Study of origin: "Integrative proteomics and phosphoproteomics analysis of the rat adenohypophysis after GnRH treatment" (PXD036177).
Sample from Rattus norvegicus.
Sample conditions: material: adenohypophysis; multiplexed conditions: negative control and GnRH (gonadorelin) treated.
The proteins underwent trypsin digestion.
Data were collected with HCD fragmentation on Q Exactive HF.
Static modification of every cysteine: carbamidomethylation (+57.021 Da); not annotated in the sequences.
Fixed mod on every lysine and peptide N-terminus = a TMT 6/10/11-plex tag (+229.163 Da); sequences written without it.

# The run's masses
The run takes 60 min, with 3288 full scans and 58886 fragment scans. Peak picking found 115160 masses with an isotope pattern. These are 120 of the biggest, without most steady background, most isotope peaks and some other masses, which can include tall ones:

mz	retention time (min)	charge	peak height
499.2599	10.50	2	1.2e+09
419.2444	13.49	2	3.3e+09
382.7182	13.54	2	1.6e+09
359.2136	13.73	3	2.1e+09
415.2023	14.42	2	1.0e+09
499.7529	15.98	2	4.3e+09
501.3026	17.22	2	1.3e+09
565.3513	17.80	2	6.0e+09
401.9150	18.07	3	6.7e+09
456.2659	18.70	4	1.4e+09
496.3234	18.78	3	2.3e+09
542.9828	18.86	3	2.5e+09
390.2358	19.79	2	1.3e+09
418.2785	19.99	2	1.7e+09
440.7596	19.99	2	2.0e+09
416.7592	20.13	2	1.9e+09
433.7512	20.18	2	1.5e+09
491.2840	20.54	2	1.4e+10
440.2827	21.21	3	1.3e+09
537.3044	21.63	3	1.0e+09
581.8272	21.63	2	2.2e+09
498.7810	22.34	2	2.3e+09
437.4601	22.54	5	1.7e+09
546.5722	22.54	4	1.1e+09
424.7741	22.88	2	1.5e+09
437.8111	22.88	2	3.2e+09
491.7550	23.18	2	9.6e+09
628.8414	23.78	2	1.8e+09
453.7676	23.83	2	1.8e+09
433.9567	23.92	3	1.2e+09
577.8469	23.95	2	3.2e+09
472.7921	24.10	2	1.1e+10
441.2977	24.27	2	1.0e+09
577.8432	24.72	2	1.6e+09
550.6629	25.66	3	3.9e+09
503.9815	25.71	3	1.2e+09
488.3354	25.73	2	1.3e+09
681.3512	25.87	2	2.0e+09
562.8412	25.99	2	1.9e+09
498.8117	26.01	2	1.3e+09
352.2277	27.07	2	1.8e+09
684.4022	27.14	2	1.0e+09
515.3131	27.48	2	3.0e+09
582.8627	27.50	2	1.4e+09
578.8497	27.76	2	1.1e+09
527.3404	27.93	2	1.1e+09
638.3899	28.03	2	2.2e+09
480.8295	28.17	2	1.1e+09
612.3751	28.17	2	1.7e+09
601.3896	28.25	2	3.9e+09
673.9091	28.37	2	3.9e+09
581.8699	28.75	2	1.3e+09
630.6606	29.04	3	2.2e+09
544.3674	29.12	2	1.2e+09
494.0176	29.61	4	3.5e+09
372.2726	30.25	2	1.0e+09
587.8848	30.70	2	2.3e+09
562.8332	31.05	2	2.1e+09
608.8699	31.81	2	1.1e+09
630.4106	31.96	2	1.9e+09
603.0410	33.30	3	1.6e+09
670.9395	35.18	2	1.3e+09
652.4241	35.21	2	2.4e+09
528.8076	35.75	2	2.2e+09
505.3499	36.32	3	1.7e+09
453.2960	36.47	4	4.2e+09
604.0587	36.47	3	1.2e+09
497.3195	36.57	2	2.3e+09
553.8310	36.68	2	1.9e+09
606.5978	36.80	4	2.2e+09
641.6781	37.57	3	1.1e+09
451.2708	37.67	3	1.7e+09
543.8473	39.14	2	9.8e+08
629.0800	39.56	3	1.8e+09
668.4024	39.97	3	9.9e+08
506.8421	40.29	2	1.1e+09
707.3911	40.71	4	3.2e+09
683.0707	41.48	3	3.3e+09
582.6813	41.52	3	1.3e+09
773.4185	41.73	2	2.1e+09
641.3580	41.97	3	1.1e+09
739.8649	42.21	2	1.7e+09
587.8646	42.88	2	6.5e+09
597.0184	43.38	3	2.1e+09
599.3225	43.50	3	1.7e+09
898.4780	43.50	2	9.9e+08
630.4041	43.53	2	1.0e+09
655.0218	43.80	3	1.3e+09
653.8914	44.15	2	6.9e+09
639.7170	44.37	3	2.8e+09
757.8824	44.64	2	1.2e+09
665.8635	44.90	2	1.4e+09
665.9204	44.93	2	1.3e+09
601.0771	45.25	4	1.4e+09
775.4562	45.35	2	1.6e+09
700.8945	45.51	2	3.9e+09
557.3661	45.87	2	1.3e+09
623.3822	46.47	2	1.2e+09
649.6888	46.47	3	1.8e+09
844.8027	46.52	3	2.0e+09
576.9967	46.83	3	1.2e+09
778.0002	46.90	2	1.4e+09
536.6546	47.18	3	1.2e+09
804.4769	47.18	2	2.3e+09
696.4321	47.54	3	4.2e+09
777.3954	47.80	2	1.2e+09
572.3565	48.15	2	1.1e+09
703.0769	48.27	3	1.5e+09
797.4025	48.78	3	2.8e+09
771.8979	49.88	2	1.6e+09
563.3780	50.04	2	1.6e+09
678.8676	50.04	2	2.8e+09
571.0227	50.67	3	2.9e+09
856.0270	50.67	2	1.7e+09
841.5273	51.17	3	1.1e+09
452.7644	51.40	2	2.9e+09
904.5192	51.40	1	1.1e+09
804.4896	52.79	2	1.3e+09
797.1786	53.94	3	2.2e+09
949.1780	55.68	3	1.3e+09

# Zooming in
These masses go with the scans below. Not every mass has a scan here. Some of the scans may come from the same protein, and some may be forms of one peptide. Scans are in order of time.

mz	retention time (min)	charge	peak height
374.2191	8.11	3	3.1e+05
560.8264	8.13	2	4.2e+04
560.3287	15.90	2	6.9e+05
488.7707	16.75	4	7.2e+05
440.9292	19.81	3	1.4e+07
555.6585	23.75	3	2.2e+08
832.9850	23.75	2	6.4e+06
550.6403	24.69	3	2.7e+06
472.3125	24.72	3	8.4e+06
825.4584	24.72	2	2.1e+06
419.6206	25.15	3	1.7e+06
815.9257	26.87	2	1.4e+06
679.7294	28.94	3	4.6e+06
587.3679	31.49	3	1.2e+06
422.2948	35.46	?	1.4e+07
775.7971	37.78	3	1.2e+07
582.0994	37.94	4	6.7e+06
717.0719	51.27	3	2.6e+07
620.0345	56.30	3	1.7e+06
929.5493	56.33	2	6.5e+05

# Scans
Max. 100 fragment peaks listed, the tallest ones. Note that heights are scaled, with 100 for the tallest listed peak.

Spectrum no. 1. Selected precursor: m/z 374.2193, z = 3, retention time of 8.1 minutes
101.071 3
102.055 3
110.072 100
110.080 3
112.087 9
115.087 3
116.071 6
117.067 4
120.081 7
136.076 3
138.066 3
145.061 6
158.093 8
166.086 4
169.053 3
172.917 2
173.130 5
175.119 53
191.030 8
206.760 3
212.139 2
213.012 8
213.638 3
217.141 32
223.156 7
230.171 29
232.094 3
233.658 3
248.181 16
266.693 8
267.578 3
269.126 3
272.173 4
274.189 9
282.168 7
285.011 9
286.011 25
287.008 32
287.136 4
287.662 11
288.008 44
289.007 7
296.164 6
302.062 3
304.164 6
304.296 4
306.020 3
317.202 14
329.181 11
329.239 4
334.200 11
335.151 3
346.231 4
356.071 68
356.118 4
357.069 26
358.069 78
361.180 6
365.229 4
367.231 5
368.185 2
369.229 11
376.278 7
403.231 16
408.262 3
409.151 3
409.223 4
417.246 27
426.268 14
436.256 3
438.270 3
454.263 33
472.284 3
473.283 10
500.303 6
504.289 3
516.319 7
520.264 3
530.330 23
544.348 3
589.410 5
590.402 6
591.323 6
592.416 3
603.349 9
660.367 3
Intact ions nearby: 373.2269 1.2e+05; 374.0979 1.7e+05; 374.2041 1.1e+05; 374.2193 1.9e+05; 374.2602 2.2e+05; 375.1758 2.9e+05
Interpreted peaks: 110.072 imm(H), 175.119 y1, 454.263 b2, 230.171 whole tag, 417.246 y3, 530.330 y4, 426.268 a2, 317.202 b1, 334.200 y5++, 112.087 imm(R-NH3), 158.093 y1-NH3, 304.164 y2, 296.164 b3++, 591.323 b3, 287.136 y2-NH3, 436.256 b2-H2O, 102.055 imm(E)
Ranking:
* SHHILER (99%)
From: Centrosomal protein of 63 kDa (Cep63, Q4KLY0)

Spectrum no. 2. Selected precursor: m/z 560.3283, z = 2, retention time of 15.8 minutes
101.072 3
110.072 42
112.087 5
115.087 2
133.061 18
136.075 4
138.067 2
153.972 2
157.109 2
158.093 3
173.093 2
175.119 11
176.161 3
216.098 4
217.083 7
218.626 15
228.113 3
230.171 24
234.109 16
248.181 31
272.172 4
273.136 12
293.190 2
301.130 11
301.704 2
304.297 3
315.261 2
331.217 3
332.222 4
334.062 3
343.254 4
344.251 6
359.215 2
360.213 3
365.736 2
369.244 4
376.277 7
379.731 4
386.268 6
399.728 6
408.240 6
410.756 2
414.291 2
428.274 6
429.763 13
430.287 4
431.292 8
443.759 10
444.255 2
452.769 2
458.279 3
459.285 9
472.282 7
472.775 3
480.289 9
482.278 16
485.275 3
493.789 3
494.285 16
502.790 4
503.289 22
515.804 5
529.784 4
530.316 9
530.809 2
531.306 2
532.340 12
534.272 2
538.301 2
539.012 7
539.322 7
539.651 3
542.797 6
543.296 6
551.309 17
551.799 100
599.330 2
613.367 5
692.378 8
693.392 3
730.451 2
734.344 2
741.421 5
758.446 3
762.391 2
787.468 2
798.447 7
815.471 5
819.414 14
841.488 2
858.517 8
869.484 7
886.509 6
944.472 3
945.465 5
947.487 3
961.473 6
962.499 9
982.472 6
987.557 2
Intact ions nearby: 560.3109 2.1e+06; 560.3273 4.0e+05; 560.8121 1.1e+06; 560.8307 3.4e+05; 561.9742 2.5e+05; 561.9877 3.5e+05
Interpreted peaks: 230.171 whole tag, 175.119 y1, 692.378 b4, 543.296 y4, 428.274 y3, 112.087 imm(R-NH3), 272.172 y2, 136.075 imm(Y), 343.254 b1, 158.093 y1-NH3, 414.291 b2, 315.261 a1, 157.109 y1-H2O
Ranking:
* IAYDRPR (90%)
From: Splicing factor, arginine/serine-rich 14 (Predicted) (Sugp2, A6KA71)

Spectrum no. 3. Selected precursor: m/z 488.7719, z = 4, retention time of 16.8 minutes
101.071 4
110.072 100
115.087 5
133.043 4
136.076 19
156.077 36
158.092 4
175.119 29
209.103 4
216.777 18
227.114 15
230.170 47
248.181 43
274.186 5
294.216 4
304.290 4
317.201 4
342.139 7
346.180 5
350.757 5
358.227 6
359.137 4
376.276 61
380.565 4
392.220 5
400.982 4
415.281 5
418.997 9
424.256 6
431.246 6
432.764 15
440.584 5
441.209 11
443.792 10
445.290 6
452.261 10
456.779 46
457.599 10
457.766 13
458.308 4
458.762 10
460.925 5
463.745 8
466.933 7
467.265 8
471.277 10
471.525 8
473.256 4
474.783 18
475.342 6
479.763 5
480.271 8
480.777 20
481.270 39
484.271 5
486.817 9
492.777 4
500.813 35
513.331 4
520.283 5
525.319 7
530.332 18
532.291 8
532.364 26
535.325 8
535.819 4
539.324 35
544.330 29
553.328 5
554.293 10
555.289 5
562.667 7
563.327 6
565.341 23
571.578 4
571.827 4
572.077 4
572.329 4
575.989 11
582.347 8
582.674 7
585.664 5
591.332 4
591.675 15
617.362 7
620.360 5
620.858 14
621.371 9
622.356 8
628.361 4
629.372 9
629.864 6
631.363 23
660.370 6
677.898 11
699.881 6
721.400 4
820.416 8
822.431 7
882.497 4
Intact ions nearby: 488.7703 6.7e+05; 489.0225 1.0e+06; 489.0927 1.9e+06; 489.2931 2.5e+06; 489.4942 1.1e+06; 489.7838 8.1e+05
Interpreted peaks: 110.072 imm(H), 230.170 whole tag, 156.077 y1, 539.324 b6++, 631.363 b8++, 227.114 y2, 575.989 b12+++, 441.209 y4, 554.293 y5, 467.265 b9+++ isotope, 532.291 b3, 622.356 b8-H2O++, 466.933 b9+++, 342.139 y3, 699.881 b9++, 431.246 b2, 660.370 y10++, 440.584 y10+++, 346.180 y6++, 484.271 prec-H2O++++, 209.103 y2-H2O, 317.201 b1
Ranking:
* SNTTSKPSHLVDAH (99%)
From: Histone-binding protein RBBP7 (Rbbp7, Q71UF4)

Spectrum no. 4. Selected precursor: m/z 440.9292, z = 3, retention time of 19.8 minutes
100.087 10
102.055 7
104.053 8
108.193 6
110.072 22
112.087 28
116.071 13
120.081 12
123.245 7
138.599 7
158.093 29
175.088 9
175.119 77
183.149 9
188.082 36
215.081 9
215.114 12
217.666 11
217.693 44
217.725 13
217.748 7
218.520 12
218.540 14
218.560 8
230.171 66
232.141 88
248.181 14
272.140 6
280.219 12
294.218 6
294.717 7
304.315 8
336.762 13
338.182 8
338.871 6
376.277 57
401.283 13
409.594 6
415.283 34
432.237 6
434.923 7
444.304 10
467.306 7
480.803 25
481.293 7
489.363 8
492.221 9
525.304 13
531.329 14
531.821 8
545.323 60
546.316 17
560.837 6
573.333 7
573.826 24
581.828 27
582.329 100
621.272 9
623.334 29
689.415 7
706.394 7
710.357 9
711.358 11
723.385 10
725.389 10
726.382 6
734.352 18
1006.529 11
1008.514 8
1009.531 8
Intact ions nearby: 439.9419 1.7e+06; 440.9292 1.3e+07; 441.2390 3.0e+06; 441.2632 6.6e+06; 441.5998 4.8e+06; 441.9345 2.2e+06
Interpreted peaks: 232.141 y2, 175.119 y1, 230.171 whole tag, 545.323 b5++, 415.283 b3++, 158.093 y1-NH3, 112.087 imm(R-NH3), 480.803 b4++, 734.352 y6, 215.114 y2-NH3, 492.221 y4, 621.272 y5, 104.053 imm(M), 102.055 imm(E), 434.923 prec-H2O+++, 294.218 b1++
Ranking:
* KLEMEGR (99%)
From: Integrator complex subunit 11 (Ints11, Q3MHC2)

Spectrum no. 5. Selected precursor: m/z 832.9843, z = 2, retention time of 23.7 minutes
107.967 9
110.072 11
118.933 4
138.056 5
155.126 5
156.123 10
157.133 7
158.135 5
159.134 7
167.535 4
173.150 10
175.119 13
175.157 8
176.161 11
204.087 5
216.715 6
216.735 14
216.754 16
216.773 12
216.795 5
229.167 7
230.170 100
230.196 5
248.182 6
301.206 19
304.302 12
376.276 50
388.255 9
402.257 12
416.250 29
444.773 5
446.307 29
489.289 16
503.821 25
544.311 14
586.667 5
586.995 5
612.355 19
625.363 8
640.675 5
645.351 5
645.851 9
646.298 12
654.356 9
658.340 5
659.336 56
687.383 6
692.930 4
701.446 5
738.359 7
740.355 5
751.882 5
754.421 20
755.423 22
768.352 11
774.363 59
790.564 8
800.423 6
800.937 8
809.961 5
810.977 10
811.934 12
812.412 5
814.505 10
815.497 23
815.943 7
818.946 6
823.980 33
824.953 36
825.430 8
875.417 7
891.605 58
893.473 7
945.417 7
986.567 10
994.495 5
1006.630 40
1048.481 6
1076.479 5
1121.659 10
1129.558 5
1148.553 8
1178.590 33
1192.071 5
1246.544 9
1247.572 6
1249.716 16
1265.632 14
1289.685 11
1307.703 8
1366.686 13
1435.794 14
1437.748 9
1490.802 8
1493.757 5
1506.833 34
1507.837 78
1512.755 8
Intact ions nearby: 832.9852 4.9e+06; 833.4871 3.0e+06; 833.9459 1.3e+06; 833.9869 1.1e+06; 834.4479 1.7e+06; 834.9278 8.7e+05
Interpreted peaks: 230.170 whole tag, 774.363 b4, 891.605 y4, 659.336 b3, 376.276 y1, 1006.630 y5, 823.980 prec-H2O++, 416.250 b1, 446.307 y4++, 503.821 y5++, 1249.716 y7, 544.311 b2, 1289.685 b7, 1121.659 y6, 388.255 a1, 625.363 y7++, 790.564 y3, 875.417 b5, 645.351 b7++
Ranking:
* WQDDTGKK (99%)
From: Large ribosomal subunit protein uL3 (Rpl3, P21531)
Probable second peptide in the scan: ATSPSTLVSTGSSSR [z=2] - 175.119 y1, 402.257 b2, 489.289 b3, 893.473 y9, 1265.632 y13, 1366.686 y14

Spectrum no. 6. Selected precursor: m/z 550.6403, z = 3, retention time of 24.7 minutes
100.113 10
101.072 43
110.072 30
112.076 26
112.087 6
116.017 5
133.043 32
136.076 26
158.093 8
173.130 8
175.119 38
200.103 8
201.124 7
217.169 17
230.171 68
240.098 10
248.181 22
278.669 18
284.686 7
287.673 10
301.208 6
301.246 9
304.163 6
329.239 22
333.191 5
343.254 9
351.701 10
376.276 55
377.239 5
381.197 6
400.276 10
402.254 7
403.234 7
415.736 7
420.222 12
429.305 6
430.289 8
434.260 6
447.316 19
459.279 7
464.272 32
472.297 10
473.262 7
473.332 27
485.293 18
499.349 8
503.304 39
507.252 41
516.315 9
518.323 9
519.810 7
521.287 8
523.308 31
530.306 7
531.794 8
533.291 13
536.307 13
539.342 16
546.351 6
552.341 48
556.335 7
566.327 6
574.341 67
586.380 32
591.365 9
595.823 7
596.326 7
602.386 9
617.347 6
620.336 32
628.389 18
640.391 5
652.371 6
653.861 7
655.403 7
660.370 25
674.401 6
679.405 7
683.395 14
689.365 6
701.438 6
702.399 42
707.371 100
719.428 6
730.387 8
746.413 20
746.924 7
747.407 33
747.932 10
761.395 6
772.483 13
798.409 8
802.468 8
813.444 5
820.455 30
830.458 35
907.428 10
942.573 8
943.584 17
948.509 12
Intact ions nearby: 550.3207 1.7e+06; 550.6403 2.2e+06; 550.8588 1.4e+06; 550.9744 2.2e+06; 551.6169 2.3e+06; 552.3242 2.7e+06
Interpreted peaks: 707.371 y7, 230.171 whole tag, 574.341 b4, 101.072 imm(Q), 702.399 b5, 507.252 y5, 503.304 b3, 175.119 y1, 830.458 b6, 620.336 y6, 820.455 y8, 485.293 b3-H2O, 420.222 y4, 948.509 y9, 158.093 y1-NH3, 802.468 a6, 402.254 b2, 556.335 b4-H2O, 674.401 a5, 689.365 y7-H2O, 301.208 b1, 112.087 imm(R-NH3), 333.191 y3
Ranking:
* ATTAQQISLSSGTR (99%)
From: Splicing factor, arginine/serine-rich 14 (Predicted) (Sugp2, A6KA71)

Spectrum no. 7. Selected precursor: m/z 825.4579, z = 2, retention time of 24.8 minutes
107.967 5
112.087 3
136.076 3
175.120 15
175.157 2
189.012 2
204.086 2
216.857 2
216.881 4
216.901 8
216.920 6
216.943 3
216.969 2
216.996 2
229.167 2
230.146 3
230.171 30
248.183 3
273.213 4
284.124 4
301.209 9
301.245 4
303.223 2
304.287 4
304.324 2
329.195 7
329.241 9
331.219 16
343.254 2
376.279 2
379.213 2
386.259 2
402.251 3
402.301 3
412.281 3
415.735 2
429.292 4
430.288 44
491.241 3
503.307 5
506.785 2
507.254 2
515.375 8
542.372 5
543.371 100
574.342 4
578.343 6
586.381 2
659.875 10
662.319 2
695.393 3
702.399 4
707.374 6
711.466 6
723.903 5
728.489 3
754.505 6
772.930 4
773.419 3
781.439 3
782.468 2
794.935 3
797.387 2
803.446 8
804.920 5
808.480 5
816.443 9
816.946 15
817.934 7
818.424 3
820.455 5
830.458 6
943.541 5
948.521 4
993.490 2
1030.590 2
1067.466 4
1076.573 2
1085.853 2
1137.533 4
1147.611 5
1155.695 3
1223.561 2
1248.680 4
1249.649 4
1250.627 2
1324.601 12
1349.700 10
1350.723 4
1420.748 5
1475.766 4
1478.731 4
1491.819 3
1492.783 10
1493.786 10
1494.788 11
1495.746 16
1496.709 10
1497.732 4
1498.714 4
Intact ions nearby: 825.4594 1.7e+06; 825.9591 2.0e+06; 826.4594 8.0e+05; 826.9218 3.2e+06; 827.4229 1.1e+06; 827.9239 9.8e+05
Same neutral mass as scan 6, in a different charge state and at about the same time. Recurring here: that scan's b4, b5, b6, y1, y5, y7, y8 and y9.
Interpreted peaks: 230.171 whole tag, 175.120 y1, 816.946 prec-NH3++, 1349.700 y13, 301.209 b1, 816.443 prec-H2O++, 707.374 y7, 830.458 b6, 943.541 b7, 503.307 b3, 1147.611 y11, 820.455 y8, 702.399 b5, 574.342 b4, 273.213 a1, 948.521 y9, 1475.766 b13, 402.251 b2, 112.087 imm(R-NH3), 507.254 y5, 1030.590 b8, 1076.573 y10
Ranking:
* ATTAQQISLSSGTR (99%)
From: Splicing factor, arginine/serine-rich 14 (Predicted) (Sugp2, A6KA71)

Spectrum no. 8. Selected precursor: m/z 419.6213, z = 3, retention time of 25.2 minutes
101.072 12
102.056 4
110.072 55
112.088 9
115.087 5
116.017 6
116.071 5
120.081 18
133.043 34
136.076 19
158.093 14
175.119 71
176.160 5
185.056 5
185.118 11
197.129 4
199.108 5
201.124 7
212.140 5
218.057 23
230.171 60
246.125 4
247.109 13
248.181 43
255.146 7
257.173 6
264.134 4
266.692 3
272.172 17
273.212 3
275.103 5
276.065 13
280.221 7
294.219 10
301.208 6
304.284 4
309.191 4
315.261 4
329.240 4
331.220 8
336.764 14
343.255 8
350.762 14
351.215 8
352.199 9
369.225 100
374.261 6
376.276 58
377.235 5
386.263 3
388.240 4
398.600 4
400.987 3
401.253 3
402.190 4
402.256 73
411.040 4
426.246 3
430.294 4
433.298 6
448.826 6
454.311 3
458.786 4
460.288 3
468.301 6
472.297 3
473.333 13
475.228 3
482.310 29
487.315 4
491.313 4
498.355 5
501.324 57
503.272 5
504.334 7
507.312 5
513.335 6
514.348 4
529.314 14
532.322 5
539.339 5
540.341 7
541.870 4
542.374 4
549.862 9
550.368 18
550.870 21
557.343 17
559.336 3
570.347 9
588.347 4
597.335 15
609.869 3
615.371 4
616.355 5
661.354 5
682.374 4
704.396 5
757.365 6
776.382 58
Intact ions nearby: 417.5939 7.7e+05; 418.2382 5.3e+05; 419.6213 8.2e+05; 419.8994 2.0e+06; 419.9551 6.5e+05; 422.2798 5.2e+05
Interpreted peaks: 175.119 y1, 230.171 whole tag, 557.343 y5, 350.762 b2++, 158.093 y1-NH3, 294.219 b1++, 112.088 imm(R-NH3), 448.826 b4++, 539.339 y5-H2O, 498.355 b5++, 542.374 b6++ isotope, 541.870 b6++, 460.288 y4
Ranking:
* KIPVVSR (90%)
From: Splicing factor, arginine/serine-rich 14 (Predicted) (Sugp2, A6KA71)
Probable second peptide in the scan: TAVCDIPPR [z=3] - 272.172 y2, 369.225 y3, 402.256 b2, 482.310 y4, 501.324 b3, 597.335 y5, 661.354 b4, 757.365 y6, 776.382 b5

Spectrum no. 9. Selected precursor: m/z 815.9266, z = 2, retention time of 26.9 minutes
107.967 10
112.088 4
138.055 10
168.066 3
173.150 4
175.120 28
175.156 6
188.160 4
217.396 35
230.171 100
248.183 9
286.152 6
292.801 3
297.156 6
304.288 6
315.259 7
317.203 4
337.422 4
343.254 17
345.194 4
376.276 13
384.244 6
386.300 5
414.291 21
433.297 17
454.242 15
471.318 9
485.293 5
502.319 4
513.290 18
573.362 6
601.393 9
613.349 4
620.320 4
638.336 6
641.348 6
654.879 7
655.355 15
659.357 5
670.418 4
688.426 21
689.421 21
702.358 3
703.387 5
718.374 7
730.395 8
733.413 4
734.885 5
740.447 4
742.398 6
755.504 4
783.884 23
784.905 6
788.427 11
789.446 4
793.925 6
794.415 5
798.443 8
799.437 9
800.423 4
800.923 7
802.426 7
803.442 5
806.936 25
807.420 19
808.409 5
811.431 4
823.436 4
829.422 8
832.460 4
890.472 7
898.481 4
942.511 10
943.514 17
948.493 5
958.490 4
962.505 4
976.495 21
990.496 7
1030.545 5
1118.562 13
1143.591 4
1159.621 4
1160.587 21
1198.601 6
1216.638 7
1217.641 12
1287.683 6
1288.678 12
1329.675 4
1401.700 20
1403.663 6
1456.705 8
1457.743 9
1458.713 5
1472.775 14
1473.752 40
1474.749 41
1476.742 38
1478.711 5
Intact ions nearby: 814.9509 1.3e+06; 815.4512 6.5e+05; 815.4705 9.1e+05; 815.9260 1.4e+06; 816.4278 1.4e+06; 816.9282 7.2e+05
Interpreted peaks: 230.171 whole tag, 175.120 y1, 1160.587 b10, 976.495 b8, 807.420 prec-NH3++, 513.290 b3, 454.242 y4-NH3, 655.355 y6, 1118.562 y11, 829.422 b7, 990.496 y9, 802.426 y7, 286.152 y2-NH3, 742.398 b6, 641.348 b5, 297.156 int. PAQ, 638.336 y6-NH3, 384.244 b2, 485.293 a3, 958.490 b8-H2O, 811.431 b7-H2O, 613.349 a5, 112.088 imm(R-NH3)
Ranking:
* PGEGATSFPSPAQR (99%)
From: Death-inducer obliterator 1 (Dido1, A0A8I5ZXE0)

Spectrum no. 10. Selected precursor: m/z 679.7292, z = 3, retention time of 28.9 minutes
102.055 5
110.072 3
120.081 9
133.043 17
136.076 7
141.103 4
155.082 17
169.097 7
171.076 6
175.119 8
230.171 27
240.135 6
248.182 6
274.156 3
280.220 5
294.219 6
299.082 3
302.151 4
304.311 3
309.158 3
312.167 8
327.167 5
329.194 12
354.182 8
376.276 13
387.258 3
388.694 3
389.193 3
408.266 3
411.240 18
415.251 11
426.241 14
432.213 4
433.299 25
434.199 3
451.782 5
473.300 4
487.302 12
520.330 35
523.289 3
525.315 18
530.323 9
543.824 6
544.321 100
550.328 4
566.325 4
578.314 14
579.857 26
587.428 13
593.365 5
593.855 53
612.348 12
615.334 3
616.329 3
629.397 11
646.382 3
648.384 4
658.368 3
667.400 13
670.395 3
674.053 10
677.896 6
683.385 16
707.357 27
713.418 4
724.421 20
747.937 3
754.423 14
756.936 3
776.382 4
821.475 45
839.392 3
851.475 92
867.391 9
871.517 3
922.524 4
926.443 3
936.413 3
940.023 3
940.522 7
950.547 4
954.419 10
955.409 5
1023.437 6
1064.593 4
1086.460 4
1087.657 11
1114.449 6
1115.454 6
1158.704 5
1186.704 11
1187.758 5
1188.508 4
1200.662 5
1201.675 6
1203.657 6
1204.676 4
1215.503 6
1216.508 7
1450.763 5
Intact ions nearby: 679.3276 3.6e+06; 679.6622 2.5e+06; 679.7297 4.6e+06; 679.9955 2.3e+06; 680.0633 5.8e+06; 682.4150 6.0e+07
Interpreted peaks: 544.321 b6++, 851.475 y9, 593.855 b7++, 230.171 whole tag, 525.315 y5, 411.240 y4-NH3, 155.082 int. PG, 683.385 y7, 754.423 y8, 426.241 y9++, 587.428 b1, 487.302 b5++, 329.194 y3, 612.348 y6, 1186.704 b7, 674.053 prec-NH3+++, 175.119 y1, 312.167 y3-NH3, 169.097 int. PA, 294.219 b1++, 677.896 b9++, 240.135 int. PAA, 1450.763 y15, 1158.704 a7, 451.782 b4++, 327.167 int. PAAS, 1064.593 y11, 950.547 y10, 141.103 int. PA-CO, 713.418 b10++, 756.936 b11++, 408.266 b3++, 747.937 b11-H2O++, 523.289 int. PAASPV
Ranking:
* KPMSANVPAASPVPGR (99%)
From: Death-inducer obliterator 1 (Dido1, A0A8I5ZXE0)
Probable second peptide in the scan: GQYECSCTPGFSGK [z=3] - 376.276 y1, 415.251 b2, 433.299 y2, 520.330 y3, 578.314 b3, 667.400 y4, 707.357 b4, 724.421 y5, 821.475 y6, 867.391 b5, 922.524 y7, 954.419 b6, 1114.449 b7, 1215.503 b8

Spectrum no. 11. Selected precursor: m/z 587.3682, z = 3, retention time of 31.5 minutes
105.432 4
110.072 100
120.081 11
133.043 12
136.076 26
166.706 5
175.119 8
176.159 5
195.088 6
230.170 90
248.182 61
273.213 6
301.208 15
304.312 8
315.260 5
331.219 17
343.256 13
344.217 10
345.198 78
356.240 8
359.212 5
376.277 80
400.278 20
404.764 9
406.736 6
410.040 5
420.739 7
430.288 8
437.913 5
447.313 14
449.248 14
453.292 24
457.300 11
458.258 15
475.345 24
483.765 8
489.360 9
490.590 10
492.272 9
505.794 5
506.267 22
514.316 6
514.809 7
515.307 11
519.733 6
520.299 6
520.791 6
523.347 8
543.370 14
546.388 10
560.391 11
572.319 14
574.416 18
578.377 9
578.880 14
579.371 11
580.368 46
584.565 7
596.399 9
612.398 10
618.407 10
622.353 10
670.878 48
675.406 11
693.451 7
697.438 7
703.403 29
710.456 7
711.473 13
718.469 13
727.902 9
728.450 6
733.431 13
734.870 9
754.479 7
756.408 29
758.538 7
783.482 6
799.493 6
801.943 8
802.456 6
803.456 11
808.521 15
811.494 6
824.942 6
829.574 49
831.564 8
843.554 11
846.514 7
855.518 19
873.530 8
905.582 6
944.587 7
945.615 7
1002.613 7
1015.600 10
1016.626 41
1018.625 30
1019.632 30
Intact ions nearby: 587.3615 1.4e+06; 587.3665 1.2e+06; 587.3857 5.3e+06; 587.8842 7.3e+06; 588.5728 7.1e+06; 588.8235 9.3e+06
Interpreted peaks: 110.072 imm(H), 230.170 whole tag, 376.277 y1, 475.345 y2, 453.292 y6++, 400.278 b2, 855.518 b7, 574.416 y3, 301.208 b1, 808.521 y5, 711.473 y4, 596.399 b4, 404.764 y5++, 356.240 y4++, 697.438 b5, 754.479 b6, 273.213 a1, 905.582 y6
Ranking:
* AVPVTGTPPHVVK (99%)
From: Ras GTPase-activating protein-binding protein 1 (G3bp1, D3ZYS7)

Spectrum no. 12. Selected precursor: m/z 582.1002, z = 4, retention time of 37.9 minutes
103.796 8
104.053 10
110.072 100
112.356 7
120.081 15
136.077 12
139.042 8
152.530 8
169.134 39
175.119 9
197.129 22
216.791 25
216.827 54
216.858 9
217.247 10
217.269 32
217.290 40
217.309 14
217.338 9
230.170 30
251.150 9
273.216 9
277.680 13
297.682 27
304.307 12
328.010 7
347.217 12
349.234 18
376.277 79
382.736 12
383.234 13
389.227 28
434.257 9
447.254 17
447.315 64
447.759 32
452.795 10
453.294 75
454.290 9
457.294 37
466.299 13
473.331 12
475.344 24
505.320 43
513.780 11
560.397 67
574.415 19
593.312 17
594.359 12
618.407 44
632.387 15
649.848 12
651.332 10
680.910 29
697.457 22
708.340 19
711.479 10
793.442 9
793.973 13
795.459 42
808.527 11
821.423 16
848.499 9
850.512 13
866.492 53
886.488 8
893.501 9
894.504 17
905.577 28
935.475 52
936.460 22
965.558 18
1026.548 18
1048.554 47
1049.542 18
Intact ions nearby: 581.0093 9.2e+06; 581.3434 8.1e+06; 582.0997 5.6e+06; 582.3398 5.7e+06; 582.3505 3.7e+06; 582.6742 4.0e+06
Against scan 11, the neutral mass is about 565.29 Da heavier. The peaks in common include that scan's y1, y2, y3, y4, y5, y6 and y6++. Moved by the same mass: scan 11's b1 to 866.492 (b7 here), b2 to 965.558 (b8 here).
Interpreted peaks: 110.072 imm(H), 376.277 y1, 453.294 y6++, 866.492 b7, 795.459 b6, 457.294 b2, 230.170 whole tag, 680.910 y11++, 905.577 y6, 475.344 y2, 574.415 y3, 965.558 b8, 632.387 y10++, 808.527 y5, 711.479 y4
Ranking:
* NLPPSGAVPVTGTPPHVVK (99%)
From: Ras GTPase-activating protein-binding protein 1 (G3bp1, D3ZYS7)
Probable second peptide in the scan: YEEGINIHLAK [z=3] - 447.315 y2, 560.397 y3, 697.457 y4, 708.340 b4, 821.423 b5, 935.475 b6, 1048.554 b7

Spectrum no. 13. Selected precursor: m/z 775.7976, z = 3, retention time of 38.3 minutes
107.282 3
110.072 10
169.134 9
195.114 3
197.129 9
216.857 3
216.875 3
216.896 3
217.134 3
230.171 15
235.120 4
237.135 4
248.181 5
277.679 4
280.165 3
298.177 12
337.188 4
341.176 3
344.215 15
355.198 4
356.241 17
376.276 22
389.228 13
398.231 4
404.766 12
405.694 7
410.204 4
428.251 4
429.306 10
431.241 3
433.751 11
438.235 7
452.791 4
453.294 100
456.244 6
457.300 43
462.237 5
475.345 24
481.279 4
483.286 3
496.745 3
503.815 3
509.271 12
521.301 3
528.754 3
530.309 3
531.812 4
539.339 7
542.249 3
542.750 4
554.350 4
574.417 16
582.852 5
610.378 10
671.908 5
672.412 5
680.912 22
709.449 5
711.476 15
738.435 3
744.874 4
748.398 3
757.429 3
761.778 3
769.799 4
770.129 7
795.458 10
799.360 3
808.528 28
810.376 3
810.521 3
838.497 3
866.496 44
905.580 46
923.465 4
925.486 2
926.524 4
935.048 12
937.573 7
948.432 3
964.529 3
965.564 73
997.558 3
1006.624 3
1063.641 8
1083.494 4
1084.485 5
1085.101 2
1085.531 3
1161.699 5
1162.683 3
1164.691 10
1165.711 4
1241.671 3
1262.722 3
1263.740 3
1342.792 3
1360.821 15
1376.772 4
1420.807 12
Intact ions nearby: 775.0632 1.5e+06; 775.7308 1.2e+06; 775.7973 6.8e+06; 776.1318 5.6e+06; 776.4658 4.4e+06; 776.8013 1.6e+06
The same neutral mass as scan 12, at another charge and at about the same time. Recurring here: that scan's y1, y2, y3, y4, y5, y6, y6++ and y11++.
Interpreted peaks: 453.294 y6++, 965.564 b8, 905.580 y6, 866.496 b7, 457.300 b2, 808.528 y5, 475.345 y2, 680.912 y11++, 376.276 y1, 356.241 y4++, 574.417 y3, 344.215 b1, 230.171 whole tag, 711.476 y4, 1360.821 y11, 404.766 y5++, 935.048 y17++, 509.271 int. PPSGAV, 1420.807 b13, 298.177 int. PVT, 795.458 b6, 1164.691 y9, 110.072 imm(H), 429.306 a2, 169.134 int. VP-CO, 197.129 int. VP, 1063.641 y8, 770.129 prec-NH3+++, 937.573 a8, 456.244 int. PVTGT, 582.852 y9++, 672.412 y11-H2O++ isotope, 1161.699 b10, 671.908 y11-H2O++, 769.799 prec-H2O+++, 554.350 b3, 235.120 int. PH, 926.524 y17-NH3++, 410.204 int. PPSGA, 237.135 int. HV, 355.198 int. PVTG, 1342.792 y11-H2O, 280.165 int. PVT-H2O, 1262.722 b11, 838.497 a7, 503.815 y7++, 530.309 int. PPHVV, 1006.624 y7, 431.241 int. PPHV, 738.435 b5, 195.114 int. PP
Ranking:
* NLPPSGAVPVTGTPPHVVK (99%)
From: Ras GTPase-activating protein-binding protein 1 (G3bp1, D3ZYS7)

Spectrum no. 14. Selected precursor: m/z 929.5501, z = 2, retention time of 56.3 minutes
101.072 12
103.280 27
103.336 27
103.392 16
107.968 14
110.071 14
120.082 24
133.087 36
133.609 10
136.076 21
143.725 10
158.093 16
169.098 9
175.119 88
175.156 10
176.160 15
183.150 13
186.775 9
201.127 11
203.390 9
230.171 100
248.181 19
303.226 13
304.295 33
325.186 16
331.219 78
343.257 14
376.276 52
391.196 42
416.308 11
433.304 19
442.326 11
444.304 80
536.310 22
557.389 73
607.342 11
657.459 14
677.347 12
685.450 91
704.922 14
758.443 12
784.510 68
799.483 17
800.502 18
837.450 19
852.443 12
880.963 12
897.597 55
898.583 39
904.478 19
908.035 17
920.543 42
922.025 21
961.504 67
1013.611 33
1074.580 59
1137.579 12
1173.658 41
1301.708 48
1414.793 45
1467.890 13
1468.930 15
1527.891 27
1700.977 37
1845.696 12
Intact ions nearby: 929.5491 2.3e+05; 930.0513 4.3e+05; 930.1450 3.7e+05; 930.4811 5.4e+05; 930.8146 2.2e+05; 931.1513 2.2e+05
Interpreted peaks: 230.171 whole tag, 685.450 b4, 175.119 y1, 444.304 b2, 331.219 b1, 557.389 b3, 784.510 b5, 961.504 y9, 1074.580 y10, 897.597 b6, 1301.708 y12, 1414.793 y13, 391.196 y3, 920.543 prec-H2O++, 1173.658 y11, 1527.891 y14, 904.478 y8, 158.093 y1-NH3, 303.226 a1, 1467.890 b12, 101.072 imm(Q), 416.308 a2
Ranking:
* TLLQVLGGTLLESER (99%)
From: NOP9 nucleolar protein (Nop9, D3ZKI9)

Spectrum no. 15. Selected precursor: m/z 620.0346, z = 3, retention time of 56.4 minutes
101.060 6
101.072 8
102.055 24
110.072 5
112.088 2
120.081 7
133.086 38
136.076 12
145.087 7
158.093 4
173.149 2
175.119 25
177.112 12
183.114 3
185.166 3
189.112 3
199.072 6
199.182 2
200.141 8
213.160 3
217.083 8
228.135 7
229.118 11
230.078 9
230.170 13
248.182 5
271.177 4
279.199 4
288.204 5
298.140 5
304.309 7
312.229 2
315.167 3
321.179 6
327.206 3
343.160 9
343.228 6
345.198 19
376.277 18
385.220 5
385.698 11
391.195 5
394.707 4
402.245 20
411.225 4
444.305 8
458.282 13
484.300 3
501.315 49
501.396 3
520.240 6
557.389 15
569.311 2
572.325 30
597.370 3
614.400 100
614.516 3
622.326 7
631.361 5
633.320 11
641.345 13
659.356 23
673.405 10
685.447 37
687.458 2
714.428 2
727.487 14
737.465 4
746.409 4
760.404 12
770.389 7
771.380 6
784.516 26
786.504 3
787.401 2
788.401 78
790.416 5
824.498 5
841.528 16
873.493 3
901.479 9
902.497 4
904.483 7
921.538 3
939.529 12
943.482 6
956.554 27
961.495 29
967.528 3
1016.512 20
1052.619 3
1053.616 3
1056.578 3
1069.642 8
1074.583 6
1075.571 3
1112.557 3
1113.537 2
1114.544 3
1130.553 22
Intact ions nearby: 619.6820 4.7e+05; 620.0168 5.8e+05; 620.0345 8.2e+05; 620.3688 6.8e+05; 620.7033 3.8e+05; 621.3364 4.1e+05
The same neutral mass as scan 14, in a different charge state and at about the same time. Recurring here: scan 14's b3, b4, b5, y1, y3, y8, y9 and y10.
Interpreted peaks: 685.447 b4, 961.495 y9, 784.516 b5, 175.119 y1, 102.055 imm(E), 557.389 b3, 230.170 whole tag, 633.320 y5, 444.305 b2, 101.072 imm(Q), 904.483 y8, 1074.583 y10, 943.482 y9-H2O, 520.240 y4, 391.195 y3, 158.093 y1-NH3, 746.409 y6, 1056.578 y10-H2O, 112.088 imm(R-NH3)
Ranking:
* TLLQVLGGTLLESER (99%)
From: NOP9 nucleolar protein (Nop9, D3ZKI9)

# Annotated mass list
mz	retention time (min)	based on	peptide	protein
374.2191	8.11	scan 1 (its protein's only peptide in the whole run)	SHHILER	Cep63 (rests on one peptide)
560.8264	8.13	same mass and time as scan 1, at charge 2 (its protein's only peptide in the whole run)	SHHILER	Cep63 (rests on one peptide)
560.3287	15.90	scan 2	IAYDRPR	Sugp2
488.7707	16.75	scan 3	SNTTSKPSHLVDAH	Rbbp7
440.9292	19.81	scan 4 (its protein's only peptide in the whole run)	KLEMEGR	Ints11 (rests on one peptide)
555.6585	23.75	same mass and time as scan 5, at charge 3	WQDDTGKK	Rpl3
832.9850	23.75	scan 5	WQDDTGKK	Rpl3
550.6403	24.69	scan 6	ATTAQQISLSSGTR	Sugp2
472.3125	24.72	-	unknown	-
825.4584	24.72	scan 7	ATTAQQISLSSGTR	Sugp2
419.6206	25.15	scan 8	KIPVVSR	Sugp2
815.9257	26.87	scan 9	PGEGATSFPSPAQR	Dido1
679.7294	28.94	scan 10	KPMSANVPAASPVPGR	Dido1
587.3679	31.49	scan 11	AVPVTGTPPHVVK	G3bp1
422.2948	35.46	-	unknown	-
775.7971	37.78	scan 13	NLPPSGAVPVTGTPPHVVK	G3bp1
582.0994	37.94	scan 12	NLPPSGAVPVTGTPPHVVK	G3bp1
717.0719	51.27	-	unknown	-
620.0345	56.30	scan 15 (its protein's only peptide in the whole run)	TLLQVLGGTLLESER	Nop9 (rests on one peptide)
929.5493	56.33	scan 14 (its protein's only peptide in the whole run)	TLLQVLGGTLLESER	Nop9 (rests on one peptide)

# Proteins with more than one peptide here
- Scans 2, 6, 7 and 8: 3 peptides of Splicing factor, arginine/serine-rich 14 (Predicted) (Sugp2, A6KA71). These scans cover residues 244-250, 679-692 and 969-975 of its 1068 residues.
- Scans 9 and 10: 2 peptides of Death-inducer obliterator 1 (Dido1, A0A8I5ZXE0). These scans cover residues 639-654 and 1744-1757 of its 2258 residues.
- Scans 11, 12 and 13: 2 peptides of Ras GTPase-activating protein-binding protein 1 (G3bp1, D3ZYS7). These scans cover residues 256-274 of its 465 residues.